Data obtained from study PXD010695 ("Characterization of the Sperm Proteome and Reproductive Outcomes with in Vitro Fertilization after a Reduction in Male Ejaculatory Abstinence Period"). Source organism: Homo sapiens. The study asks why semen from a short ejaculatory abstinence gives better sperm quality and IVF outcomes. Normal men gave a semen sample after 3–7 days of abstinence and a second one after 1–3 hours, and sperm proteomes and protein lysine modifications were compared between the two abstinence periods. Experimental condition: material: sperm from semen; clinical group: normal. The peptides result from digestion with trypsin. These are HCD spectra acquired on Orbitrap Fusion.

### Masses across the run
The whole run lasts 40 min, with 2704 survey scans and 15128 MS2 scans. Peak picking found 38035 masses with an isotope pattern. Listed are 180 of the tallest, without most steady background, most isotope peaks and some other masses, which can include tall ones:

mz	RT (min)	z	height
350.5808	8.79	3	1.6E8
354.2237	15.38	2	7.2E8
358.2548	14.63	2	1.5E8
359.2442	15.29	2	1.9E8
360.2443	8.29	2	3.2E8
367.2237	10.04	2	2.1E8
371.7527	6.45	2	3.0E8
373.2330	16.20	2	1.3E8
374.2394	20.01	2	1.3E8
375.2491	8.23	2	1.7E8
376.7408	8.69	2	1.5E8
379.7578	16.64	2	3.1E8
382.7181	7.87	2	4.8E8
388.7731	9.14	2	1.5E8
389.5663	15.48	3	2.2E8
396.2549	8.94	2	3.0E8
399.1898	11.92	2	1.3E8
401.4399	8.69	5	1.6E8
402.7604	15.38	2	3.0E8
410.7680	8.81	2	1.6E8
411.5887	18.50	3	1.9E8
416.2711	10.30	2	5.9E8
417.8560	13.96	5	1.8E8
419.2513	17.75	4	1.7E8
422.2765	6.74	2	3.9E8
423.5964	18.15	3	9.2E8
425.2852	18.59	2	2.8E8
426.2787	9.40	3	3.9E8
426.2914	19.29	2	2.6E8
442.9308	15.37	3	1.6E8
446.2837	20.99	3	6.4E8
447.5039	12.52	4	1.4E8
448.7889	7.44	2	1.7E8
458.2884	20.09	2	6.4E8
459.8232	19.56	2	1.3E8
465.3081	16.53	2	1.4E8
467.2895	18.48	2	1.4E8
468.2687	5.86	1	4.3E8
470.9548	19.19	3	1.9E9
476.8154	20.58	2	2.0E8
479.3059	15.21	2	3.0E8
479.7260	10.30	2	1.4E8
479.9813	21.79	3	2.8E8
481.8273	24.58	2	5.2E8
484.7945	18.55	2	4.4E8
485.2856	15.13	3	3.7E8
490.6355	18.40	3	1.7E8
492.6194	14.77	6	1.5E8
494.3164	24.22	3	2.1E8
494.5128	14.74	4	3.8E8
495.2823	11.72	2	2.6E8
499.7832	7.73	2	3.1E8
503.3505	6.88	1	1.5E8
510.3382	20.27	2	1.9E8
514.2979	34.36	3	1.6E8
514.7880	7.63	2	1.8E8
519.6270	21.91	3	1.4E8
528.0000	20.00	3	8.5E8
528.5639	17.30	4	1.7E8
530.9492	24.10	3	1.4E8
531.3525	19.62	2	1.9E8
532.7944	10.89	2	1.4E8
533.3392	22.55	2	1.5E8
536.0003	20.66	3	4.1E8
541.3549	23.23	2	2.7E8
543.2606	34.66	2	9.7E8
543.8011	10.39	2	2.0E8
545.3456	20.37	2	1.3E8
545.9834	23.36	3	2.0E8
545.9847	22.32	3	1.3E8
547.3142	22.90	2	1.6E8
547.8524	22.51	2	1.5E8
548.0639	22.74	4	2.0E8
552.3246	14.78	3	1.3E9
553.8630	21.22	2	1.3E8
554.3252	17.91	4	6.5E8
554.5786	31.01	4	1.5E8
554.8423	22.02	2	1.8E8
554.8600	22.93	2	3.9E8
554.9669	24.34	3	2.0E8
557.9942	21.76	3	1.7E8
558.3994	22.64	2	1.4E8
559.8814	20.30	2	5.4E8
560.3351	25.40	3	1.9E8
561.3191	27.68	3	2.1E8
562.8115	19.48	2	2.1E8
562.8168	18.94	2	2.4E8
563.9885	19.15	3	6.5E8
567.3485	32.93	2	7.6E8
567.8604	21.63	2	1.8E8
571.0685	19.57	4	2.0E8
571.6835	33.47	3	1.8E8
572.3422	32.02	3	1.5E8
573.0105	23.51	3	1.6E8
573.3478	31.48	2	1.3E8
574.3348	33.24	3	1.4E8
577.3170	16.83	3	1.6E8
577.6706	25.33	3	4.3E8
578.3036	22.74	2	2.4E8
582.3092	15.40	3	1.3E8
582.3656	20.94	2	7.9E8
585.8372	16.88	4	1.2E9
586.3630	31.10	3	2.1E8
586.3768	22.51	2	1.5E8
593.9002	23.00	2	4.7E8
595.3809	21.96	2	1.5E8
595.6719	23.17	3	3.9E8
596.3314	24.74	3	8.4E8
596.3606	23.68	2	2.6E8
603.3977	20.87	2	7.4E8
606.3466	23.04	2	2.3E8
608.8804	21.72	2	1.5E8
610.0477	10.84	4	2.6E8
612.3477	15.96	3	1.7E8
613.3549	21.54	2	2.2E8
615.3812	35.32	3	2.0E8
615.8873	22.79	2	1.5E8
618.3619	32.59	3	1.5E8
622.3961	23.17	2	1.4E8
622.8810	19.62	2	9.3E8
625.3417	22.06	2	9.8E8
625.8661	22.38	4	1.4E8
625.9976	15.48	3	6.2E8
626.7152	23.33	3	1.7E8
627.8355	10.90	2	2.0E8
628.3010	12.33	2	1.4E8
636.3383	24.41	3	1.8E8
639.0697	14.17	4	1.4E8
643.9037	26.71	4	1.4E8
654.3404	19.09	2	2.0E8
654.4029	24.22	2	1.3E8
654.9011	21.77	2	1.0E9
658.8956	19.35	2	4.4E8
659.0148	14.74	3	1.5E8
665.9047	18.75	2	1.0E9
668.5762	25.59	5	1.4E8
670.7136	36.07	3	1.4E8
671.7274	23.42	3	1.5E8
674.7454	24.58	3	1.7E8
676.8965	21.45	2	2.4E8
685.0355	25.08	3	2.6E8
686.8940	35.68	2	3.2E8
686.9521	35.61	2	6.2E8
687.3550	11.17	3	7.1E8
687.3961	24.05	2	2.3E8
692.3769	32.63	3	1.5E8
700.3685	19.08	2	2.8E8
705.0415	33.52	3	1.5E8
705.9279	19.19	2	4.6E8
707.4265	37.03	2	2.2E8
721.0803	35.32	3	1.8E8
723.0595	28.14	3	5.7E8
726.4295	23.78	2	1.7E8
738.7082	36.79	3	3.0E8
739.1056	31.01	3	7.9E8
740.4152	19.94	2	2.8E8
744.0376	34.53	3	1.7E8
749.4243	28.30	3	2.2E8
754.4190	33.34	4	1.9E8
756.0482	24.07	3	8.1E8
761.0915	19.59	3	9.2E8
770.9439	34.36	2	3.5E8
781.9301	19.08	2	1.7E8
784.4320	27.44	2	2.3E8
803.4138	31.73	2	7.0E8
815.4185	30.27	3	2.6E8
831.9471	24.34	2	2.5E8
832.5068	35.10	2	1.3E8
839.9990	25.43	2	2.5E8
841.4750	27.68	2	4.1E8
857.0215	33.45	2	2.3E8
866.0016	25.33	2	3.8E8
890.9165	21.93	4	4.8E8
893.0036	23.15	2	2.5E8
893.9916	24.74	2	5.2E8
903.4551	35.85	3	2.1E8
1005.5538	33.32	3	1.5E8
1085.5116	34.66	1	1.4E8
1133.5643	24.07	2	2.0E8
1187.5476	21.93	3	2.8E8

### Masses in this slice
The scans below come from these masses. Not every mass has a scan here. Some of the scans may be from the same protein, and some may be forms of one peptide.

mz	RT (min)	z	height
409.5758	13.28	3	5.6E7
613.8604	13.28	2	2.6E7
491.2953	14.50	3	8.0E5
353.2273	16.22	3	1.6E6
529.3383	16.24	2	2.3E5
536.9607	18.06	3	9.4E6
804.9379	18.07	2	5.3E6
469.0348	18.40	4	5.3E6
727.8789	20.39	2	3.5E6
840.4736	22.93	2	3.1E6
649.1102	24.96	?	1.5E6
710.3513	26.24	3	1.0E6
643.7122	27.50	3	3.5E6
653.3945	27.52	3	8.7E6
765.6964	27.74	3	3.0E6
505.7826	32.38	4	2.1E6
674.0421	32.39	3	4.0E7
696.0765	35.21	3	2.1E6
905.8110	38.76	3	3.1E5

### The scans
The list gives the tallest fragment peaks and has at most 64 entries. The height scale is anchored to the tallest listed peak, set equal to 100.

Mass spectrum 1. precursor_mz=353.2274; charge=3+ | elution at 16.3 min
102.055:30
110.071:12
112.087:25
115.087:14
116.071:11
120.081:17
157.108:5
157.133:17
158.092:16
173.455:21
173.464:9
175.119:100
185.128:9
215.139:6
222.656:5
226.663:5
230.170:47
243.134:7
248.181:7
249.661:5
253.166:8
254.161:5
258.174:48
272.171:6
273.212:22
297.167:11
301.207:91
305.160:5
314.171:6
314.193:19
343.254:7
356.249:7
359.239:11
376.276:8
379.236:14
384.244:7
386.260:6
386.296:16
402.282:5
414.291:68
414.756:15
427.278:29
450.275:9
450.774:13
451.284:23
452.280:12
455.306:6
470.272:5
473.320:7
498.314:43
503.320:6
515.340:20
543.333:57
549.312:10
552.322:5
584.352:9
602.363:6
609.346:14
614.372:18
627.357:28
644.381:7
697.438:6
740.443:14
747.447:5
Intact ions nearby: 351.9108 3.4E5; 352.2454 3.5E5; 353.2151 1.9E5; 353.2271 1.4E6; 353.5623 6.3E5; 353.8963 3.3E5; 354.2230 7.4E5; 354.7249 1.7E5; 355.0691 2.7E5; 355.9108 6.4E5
Best match: [TMT6plex]-ALEALRR, probability 99%
Peak labels:
102.055 imm(E)
112.087 imm(R-NH3)
157.108 y1-H2O
157.133 internal AL-CO
158.092 y1-NH3
175.119 y1
185.128 internal AL
215.139 internal LE-CO
222.656 y3 2+
230.170 intact tag
243.134 internal LE
249.661 y4-NH3 2+
258.174 y4 2+
273.212 a1
301.207 b1
314.171 internal LEA
314.193 y2-NH3
379.236 y6 2+
386.296 a2
414.291 b2
427.278 y3-NH3
470.272 internal EALR
498.314 y4-NH3
515.340 y4
543.333 b3
614.372 b4
627.357 y5-NH3
644.381 y5
740.443 y6-NH3

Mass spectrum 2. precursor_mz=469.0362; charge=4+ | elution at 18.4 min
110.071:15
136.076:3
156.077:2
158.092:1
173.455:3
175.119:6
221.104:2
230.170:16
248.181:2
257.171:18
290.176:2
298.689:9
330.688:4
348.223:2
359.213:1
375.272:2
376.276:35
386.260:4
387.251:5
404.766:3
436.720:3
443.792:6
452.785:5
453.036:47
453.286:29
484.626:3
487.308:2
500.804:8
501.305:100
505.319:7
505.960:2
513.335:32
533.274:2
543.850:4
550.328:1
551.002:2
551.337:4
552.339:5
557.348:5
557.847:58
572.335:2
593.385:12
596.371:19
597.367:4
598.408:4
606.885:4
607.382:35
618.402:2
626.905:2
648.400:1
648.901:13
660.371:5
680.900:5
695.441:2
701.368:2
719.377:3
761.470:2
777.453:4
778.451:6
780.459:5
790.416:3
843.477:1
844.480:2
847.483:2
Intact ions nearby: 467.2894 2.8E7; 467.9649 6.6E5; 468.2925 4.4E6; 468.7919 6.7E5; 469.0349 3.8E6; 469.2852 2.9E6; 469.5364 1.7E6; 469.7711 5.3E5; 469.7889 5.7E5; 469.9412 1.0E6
Best match: [TMT6plex]-EGK[TMT6plex]LDIVM[Oxidation]HK[TMT6plex], probability 99%
Peak labels:
110.071 imm(H)
230.170 intact tag
257.171 y2 2+
298.689 y3-CH4SO 2+
330.688 y3 2+
359.213 b1
376.276 y1
387.251 b3 2+
443.792 b4 2+
453.036 parent-CH4SO 4+
453.286 parent-CH4SO 4+ isotope
501.305 b5 2+
513.335 y2
557.847 b6 2+
596.371 y3-CH4SO
607.382 b7 2+
660.371 y3
680.900 b8 2+
695.441 y4-CH4SO

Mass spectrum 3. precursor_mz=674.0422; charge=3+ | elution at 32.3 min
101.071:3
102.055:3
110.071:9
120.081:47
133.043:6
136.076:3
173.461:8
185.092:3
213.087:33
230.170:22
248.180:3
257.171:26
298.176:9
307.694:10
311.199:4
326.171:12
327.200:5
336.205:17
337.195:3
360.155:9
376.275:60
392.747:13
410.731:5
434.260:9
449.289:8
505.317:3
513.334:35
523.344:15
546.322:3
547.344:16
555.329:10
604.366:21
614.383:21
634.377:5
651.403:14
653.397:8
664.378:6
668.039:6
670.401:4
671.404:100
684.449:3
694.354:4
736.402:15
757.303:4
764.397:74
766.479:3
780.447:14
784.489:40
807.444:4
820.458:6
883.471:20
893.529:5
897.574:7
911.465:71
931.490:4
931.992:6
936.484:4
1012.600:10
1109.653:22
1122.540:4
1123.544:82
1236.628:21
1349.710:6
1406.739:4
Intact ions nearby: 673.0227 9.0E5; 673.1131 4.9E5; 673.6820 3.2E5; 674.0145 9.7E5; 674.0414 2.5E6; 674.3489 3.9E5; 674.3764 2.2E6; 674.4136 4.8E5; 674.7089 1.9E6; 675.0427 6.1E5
Best match: [TMT6plex]-GFLGC[Carbamidomethyl]FPDIIGTHK[TMT6plex], probability 99%
Peak labels:
110.071 imm(H)
120.081 imm(F)
133.043 imm(C(cam))
185.092 internal PD-CO
213.087 internal PD
230.170 intact tag
257.171 y2 2+
307.694 y3 2+
326.171 internal PDI
327.200 y4-H2O 2+
336.205 y4 2+
360.155 internal FPD
376.275 y1
392.747 y5 2+
434.260 b2
449.289 y6 2+
513.334 y2
546.322 y8-H2O 2+
547.344 b3
555.329 y8 2+
604.366 b4
614.383 y3
653.397 y4-H2O
668.039 parent-H2O 3+
671.404 y4
736.402 a5
764.397 b5
766.479 y5-H2O
784.489 y5
883.471 a6
897.574 y6
911.465 b6
1012.600 y7
1109.653 y8
1123.544 b8
1236.628 b9
1349.710 b10
1406.739 b11

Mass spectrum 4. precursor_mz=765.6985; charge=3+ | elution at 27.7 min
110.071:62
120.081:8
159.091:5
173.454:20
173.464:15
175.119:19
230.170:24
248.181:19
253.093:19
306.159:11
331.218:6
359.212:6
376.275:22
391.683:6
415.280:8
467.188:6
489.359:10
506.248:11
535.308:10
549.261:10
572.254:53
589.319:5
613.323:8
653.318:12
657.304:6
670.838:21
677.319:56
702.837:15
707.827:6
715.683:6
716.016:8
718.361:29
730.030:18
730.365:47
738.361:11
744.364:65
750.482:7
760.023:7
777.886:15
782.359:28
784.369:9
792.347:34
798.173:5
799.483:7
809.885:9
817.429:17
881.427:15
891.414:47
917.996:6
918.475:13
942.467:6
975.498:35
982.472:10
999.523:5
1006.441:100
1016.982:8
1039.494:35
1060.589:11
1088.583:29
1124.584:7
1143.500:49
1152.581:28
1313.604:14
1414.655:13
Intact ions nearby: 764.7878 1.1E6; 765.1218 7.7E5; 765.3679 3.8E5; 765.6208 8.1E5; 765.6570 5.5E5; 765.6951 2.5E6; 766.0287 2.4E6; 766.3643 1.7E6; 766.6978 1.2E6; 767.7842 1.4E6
Best match: [TMT6plex]-EM[Oxidation]FEVTGLHDVDQGWMR, probability 99%
Peak labels:
110.071 imm(H)
120.081 imm(F)
159.091 imm(W)
175.119 y1
230.170 intact tag
253.093 internal HD
306.159 y2
331.218 a1
359.212 b1
467.188 internal HDVD
506.248 b2
549.261 y4
572.254 y9 2+
589.319 b3-CH4SO
653.318 b3
657.304 y11 2+
677.319 y5
702.837 b10 2+
707.827 y12 2+
718.361 b4-CH4SO
744.364 parent-CH4SO 3+
760.023 parent-NH3 3+
782.359 b4
792.347 y6
809.885 b12 2+
817.429 b5-CH4SO
881.427 b5
891.414 y7
918.475 b6-CH4SO
975.498 b7-CH4SO
982.472 b6
1006.441 y8
1039.494 b7
1088.583 b8-CH4SO
1124.584 a8
1143.500 y9
1152.581 b8
1313.604 y11
1414.655 y12

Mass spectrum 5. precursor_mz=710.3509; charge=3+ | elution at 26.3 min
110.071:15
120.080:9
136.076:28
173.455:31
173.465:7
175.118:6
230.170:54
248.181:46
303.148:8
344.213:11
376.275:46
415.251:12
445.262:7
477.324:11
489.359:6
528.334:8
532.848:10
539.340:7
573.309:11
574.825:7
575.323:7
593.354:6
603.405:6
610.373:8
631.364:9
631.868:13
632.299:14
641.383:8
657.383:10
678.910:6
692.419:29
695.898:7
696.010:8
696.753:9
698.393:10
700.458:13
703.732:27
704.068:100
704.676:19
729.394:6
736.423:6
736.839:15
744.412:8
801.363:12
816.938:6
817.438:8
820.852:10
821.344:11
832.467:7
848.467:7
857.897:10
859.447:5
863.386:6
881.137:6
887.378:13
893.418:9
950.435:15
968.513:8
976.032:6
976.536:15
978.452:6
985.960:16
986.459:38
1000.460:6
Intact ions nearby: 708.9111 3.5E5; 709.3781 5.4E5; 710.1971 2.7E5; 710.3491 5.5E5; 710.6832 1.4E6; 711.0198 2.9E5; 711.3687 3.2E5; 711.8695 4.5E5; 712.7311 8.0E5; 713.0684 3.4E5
Best match: unknown

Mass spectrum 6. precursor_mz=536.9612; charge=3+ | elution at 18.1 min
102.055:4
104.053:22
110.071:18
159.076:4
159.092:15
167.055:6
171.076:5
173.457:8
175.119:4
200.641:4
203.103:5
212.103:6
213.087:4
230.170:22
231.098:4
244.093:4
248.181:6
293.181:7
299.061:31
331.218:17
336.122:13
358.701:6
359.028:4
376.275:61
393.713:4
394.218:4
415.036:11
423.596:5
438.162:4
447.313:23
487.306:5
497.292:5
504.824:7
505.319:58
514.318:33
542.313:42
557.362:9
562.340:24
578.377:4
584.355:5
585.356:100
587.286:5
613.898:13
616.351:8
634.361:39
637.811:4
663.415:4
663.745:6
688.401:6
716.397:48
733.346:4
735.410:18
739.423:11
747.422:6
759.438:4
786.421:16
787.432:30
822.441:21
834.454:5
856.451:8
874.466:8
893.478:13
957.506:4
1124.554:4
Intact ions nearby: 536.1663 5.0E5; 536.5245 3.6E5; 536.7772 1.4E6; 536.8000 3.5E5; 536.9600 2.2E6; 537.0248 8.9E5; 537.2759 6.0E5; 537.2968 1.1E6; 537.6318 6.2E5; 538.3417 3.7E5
Best match: [TMT6plex]-VGQAMASTEEK[TMT6plex], probability 99%
Peak labels:
102.055 imm(E)
104.053 imm(M)
159.076 internal AS
203.103 internal TE-CO
213.087 internal TE-H2O
230.170 intact tag
231.098 internal TE
376.275 y1
487.306 y2-H2O
497.292 b3-NH3
505.319 y2
514.318 b3
557.362 a4
585.356 b4
616.351 y3-H2O
634.361 y3
688.401 a5
716.397 b5
735.410 y4
759.438 a6
787.432 b6
822.441 y5
856.451 b7-H2O
874.466 b7
893.478 y6
957.506 b8-H2O

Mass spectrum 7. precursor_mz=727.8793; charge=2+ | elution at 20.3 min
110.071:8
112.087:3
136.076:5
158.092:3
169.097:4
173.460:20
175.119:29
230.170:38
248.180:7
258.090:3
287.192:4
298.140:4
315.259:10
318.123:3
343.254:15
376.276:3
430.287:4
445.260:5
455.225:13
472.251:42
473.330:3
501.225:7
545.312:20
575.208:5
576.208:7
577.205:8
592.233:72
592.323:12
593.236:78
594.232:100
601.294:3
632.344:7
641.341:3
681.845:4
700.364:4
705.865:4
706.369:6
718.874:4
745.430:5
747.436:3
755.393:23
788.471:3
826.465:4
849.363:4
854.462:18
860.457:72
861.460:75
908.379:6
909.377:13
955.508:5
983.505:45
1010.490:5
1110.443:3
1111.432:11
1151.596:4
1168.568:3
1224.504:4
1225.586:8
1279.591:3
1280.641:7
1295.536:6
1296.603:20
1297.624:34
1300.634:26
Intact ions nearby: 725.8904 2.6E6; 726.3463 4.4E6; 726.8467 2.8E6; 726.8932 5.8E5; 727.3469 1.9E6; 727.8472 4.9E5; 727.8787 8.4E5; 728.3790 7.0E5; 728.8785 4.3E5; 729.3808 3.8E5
Best match: [TMT6plex]-GGTFYVEPAER, probability 99%
Peak labels:
112.087 imm(R-NH3)
136.076 imm(Y)
158.092 y1-NH3
175.119 y1
230.170 intact tag
287.192 b1
298.140 internal EPA
445.260 b3
455.225 y4-NH3
472.251 y4
592.323 b4
601.294 y5
700.364 y6
718.874 parent-H2O 2+
755.393 b5
826.465 a6
854.462 b6
955.508 a7
983.505 b7
1010.490 y8
1151.596 b9
1168.568 y10
1280.641 b10

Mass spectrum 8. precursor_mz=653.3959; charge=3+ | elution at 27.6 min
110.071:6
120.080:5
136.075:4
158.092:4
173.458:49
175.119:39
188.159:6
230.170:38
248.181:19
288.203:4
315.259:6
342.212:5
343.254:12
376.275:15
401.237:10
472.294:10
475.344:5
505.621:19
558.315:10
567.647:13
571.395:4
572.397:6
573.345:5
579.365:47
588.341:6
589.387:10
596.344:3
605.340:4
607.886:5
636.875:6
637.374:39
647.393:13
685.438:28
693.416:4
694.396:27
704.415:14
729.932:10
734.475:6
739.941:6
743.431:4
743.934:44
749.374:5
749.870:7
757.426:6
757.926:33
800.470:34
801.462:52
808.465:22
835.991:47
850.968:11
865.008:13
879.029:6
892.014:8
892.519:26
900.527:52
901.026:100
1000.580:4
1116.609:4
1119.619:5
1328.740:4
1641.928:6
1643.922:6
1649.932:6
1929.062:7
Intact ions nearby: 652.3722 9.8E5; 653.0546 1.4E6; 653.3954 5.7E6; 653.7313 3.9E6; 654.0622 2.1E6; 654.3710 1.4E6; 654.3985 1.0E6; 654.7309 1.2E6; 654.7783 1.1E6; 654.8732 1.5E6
Best match: [TMT6plex]-LETLDK[TMT6plex]N[Deamidated]NVLAIR, probability 99%
Peak labels:
158.092 y1-NH3
175.119 y1
230.170 intact tag
288.203 y2
315.259 a1
342.212 y3-NH3
343.254 b1
472.294 b2
571.395 y5
573.345 b3
579.365 y8 2+
636.875 y9 2+
637.374 b7 2+
647.393 parent-H2O 3+
685.438 y6
693.416 y10 2+
694.396 b8 2+
743.934 b9 2+
800.470 y7
801.462 b5
808.465 y12 2+
835.991 b11 2+
892.519 b12 2+

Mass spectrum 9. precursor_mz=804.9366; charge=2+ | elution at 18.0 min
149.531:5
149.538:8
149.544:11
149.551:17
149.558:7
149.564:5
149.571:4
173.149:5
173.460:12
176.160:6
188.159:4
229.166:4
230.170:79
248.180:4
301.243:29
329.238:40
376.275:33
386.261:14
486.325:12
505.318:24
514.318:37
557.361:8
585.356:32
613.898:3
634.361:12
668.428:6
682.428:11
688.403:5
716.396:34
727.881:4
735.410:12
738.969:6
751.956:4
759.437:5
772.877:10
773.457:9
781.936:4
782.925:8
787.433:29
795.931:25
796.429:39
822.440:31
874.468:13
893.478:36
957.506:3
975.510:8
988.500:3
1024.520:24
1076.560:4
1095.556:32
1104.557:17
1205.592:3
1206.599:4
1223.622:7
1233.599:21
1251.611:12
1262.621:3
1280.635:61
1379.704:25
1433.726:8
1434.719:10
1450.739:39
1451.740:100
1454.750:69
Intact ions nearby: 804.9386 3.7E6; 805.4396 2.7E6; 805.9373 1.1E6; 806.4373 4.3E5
The same neutral mass as scan 6, at another charge and at about the same time. The peaks in common include scan 6's b6, b7, y1, y2, y3, y4, y5 and y6.
Best match: [TMT6plex]-VGQAMASTEEK[TMT6plex], probability 99%
Peak labels:
230.170 intact tag
301.243 a1
329.238 b1
376.275 y1
386.261 b2
486.325 a3
505.318 y2
514.318 b3
557.361 a4
585.356 b4
634.361 y3
688.403 a5
716.396 b5
735.410 y4
759.437 a6
787.433 b6
795.931 parent-H2O 2+
796.429 parent-NH3 2+
822.440 y5
874.468 b7
893.478 y6
957.506 b8-H2O
975.510 b8
1024.520 y7
1076.560 a9
1095.556 y8
1104.557 b9
1223.622 y9
1233.599 b10
1262.621 y10-H2O
1280.635 y10

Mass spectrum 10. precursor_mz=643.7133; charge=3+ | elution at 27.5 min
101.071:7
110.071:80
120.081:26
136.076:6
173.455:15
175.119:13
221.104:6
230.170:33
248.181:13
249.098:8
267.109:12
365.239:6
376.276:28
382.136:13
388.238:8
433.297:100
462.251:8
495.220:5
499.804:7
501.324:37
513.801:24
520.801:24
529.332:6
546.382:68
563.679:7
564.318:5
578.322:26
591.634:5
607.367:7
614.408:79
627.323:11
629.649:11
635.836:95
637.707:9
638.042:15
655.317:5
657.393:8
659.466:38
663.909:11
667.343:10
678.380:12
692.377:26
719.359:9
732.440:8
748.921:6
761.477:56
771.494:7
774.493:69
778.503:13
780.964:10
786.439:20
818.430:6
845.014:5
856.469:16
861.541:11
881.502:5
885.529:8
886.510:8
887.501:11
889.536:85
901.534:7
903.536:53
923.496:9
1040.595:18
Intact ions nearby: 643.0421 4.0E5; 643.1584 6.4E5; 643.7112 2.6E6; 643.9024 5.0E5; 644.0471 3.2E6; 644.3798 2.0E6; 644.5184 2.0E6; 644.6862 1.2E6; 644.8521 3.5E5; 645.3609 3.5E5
Best match: [TMT6plex]-SALLFQHEDLIGK[TMT6plex], probability 99%
Peak labels:
101.071 imm(Q)
110.071 imm(H)
120.081 imm(F)
230.170 intact tag
249.098 internal HE-H2O
267.109 internal HE
376.276 y1
382.136 internal HED
388.238 b2
433.297 y2
495.220 internal HEDL
501.324 b3
513.801 b7 2+
520.801 y7 2+
546.382 y3
578.322 b8 2+
614.408 b4
627.323 b9-NH3 2+
635.836 b9 2+
637.707 parent-H2O 3+
638.042 parent-NH3 3+
659.466 y4
692.377 b10 2+
748.921 b11 2+
761.477 b5
774.493 y5
861.541 a6
885.529 y6-H2O
886.510 y6-NH3
889.536 b6
903.536 y6
1040.595 y7

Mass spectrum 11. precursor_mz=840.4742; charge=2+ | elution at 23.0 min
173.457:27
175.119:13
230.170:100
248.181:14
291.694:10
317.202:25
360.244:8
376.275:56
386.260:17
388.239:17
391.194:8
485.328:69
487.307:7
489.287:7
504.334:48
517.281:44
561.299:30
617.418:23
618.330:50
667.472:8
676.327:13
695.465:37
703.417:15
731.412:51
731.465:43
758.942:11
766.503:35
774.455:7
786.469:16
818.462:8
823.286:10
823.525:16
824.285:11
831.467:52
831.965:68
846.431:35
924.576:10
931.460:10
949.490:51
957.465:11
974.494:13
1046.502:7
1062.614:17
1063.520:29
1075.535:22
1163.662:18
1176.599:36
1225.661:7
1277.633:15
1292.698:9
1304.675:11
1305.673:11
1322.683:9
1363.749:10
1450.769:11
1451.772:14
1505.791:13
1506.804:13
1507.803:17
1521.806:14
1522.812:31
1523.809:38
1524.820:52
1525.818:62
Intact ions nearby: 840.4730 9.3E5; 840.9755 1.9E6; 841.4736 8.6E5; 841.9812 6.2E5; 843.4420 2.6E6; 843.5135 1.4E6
Best match: [TMT6plex]-SAETLW[Dioxidation]NIQK[TMT6plex], probability 90%
Peak labels:
230.170 intact tag
317.202 b1
360.244 a2
376.275 y1
388.239 b2
487.307 y2-NH3
489.287 a3
504.334 y2
517.281 b3
617.418 y3
618.330 b4
703.417 a5
731.412 b5
731.465 y4
831.467 parent-H2O 2+
831.965 parent-NH3 2+
949.490 b6
1046.502 b7-NH3
1062.614 y6
1063.520 b7
1163.662 y7
1176.599 b8
1292.698 y8
1304.675 b9
1305.673 b9 isotope
1363.749 y9

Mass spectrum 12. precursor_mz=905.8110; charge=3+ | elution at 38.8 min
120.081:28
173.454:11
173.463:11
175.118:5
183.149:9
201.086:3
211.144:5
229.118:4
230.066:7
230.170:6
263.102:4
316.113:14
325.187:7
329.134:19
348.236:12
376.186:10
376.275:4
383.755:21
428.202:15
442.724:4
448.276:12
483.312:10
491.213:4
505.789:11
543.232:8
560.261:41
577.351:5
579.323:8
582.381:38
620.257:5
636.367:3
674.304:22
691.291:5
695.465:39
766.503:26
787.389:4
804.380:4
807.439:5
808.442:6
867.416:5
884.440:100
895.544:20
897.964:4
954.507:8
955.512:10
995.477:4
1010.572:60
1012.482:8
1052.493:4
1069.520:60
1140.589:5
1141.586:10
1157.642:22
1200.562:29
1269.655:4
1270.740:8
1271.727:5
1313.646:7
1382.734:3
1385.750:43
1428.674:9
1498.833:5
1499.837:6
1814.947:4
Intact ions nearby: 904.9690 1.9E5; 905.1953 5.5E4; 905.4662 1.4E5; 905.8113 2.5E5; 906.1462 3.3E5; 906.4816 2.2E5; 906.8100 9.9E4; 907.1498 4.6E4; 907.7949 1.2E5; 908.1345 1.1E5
Best match: no peptide assigned

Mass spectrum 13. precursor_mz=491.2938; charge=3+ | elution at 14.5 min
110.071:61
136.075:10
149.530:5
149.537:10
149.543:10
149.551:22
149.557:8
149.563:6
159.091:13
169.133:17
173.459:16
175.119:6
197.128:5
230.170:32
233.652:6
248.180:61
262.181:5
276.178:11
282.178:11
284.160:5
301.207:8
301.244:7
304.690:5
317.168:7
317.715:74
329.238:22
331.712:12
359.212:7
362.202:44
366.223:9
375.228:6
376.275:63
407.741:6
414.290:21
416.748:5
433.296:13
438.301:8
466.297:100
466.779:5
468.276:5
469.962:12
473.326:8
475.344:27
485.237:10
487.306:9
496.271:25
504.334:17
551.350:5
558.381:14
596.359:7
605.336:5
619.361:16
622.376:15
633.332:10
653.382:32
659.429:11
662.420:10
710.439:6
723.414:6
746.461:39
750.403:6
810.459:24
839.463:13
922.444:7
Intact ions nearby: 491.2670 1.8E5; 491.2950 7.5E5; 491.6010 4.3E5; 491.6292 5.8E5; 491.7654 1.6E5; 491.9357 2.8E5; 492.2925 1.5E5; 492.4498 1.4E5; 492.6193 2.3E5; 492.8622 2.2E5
Best match: [TMT6plex]-VHPVSTM[Oxidation]VK[TMT6plex], probability 99%
Peak labels:
110.071 imm(H)
230.170 intact tag
233.652 b2 2+
282.178 b3 2+
284.160 internal PVS
301.244 a1
329.238 b1
331.712 b4 2+
366.223 b5-H2O 2+
375.228 b5 2+
376.275 y1
416.748 b6-H2O 2+
438.301 a2
466.297 b2
469.962 parent-CH4SO 3+
475.344 y2
558.381 y3-CH4SO
622.376 y3
659.429 y4-CH4SO
662.420 b4
746.461 y5-CH4SO
810.459 y5

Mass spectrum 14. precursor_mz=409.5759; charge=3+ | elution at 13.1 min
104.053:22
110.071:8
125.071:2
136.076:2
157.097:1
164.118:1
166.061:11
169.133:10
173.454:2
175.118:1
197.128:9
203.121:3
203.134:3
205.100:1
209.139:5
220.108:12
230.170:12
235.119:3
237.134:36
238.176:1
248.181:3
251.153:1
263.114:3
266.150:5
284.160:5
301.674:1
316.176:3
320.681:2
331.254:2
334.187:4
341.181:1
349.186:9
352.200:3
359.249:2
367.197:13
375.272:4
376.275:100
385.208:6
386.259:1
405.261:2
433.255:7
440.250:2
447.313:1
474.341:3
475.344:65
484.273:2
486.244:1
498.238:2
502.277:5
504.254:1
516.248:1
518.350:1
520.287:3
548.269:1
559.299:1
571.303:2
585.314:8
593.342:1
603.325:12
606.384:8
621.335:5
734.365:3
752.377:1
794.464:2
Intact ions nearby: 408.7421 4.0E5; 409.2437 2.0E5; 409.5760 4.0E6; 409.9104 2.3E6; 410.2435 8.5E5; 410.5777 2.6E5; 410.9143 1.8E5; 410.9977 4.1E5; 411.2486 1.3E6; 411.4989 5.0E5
Best match: VHPVSTMVK[TMT6plex], probability 99%
Peak labels:
104.053 imm(M)
110.071 imm(H)
169.133 internal PV-CO
197.128 internal PV
209.139 a2
230.170 intact tag
235.119 internal HP
237.134 b2
238.176 y2 2+
266.150 internal PVS-H2O
284.160 internal PVS
316.176 b3-H2O
334.187 b3
359.249 y1-NH3
376.275 y1
385.208 internal PVST
405.261 a4
433.255 b4
475.344 y2
502.277 b5-H2O
516.248 internal PVSTM
520.287 b5
593.342 a6
603.325 b6-H2O
606.384 y3
621.335 b6
734.365 b7-H2O
752.377 b7
794.464 y5

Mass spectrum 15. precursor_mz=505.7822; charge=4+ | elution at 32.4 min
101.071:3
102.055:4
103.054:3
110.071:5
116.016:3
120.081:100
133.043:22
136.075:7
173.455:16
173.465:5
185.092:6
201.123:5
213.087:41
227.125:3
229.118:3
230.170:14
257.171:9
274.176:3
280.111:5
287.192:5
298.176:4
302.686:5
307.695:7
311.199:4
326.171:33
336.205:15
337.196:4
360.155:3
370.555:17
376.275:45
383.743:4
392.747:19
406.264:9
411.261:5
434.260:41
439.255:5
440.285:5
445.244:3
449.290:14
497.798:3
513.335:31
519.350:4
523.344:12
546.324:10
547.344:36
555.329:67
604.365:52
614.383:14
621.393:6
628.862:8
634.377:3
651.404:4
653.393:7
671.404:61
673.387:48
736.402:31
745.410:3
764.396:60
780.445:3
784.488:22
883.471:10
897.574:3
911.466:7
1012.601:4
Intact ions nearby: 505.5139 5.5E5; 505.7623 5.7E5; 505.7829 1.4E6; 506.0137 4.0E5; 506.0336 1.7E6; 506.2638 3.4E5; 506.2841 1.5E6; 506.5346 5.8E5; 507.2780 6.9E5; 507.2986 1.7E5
Same neutral mass as scan 3, in a different charge state and at about the same time. The peaks in common include that scan's y4, y4 2+, y5, y5 2+, y6, y6 2+, y7 and y8 2+.
Best match: [TMT6plex]-GFLGC[Carbamidomethyl]FPDIIGTHK[TMT6plex], probability 99%
Peak labels:
110.071 imm(H)
120.081 imm(F)
133.043 imm(C(cam))
185.092 internal PD-CO
201.123 internal DI-CO
213.087 internal PD
229.118 internal DI
230.170 intact tag
257.171 y2 2+
287.192 b1
307.695 y3 2+
326.171 internal PDI
336.205 y4 2+
360.155 internal FPD
370.555 y8 3+
376.275 y1
383.743 y5-H2O 2+
392.747 y5 2+
406.264 a2
434.260 b2
439.255 internal PDII
440.285 y6-H2O 2+
449.290 y6 2+
497.798 y7-H2O 2+
513.335 y2
519.350 a3
546.324 y8-H2O 2+
547.344 b3
555.329 y8 2+
604.365 b4
614.383 y3
628.862 y9 2+
653.393 y4-H2O
671.404 y4
736.402 a5
764.396 b5
784.488 y5
883.471 a6
897.574 y6
911.466 b6
1012.601 y7

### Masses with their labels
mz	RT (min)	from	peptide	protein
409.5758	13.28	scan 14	VHPVSTMVK[TMT6plex]	LDHC
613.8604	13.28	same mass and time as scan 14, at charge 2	VHPVSTMVK[TMT6plex]	LDHC
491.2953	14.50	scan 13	[TMT6plex]-VHPVSTM[Oxidation]VK[TMT6plex]	LDHC
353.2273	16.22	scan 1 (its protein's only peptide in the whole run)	[TMT6plex]-ALEALRR	DNAAF5 (rests on one peptide)
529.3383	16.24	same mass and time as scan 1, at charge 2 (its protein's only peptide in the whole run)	[TMT6plex]-ALEALRR	DNAAF5 (rests on one peptide)
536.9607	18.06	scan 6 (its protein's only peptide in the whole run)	[TMT6plex]-VGQAMASTEEK[TMT6plex]	STT3A (rests on one peptide)
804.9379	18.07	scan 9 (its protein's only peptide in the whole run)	[TMT6plex]-VGQAMASTEEK[TMT6plex]	STT3A (rests on one peptide)
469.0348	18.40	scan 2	[TMT6plex]-EGK[TMT6plex]LDIVM[Oxidation]HK[TMT6plex]	OLFM4
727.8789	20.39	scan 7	[TMT6plex]-GGTFYVEPAER	ADAM10
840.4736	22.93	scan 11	[TMT6plex]-SAETLW[Dioxidation]NIQK[TMT6plex]	LDHC
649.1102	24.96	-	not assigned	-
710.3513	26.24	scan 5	not assigned	-
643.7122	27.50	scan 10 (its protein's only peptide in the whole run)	[TMT6plex]-SALLFQHEDLIGK[TMT6plex]	PIWIL1 (rests on one peptide)
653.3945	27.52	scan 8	[TMT6plex]-LETLDK[TMT6plex]N[Deamidated]NVLAIR	OLFM4
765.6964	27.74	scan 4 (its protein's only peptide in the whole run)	[TMT6plex]-EM[Oxidation]FEVTGLHDVDQGWMR	CHID1 (rests on one peptide)
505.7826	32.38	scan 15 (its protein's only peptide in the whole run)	[TMT6plex]-GFLGC[Carbamidomethyl]FPDIIGTHK[TMT6plex]	SNX9 (rests on one peptide)
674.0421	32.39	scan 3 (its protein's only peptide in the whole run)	[TMT6plex]-GFLGC[Carbamidomethyl]FPDIIGTHK[TMT6plex]	SNX9 (rests on one peptide)
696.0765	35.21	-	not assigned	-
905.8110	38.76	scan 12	not assigned	-

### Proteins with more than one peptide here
- Scans 2 and 8: 2 peptides of Olfactomedin-4 (OLFM4, Q6UX06). These scans cover residues 201-213 and 464-473 of its 510 residues.
- Scans 11, 13 and 14: 2 peptides of L-lactate dehydrogenase C chain (LDHC, P07864). These scans cover residues 270-278 and 319-328 of its 332 residues.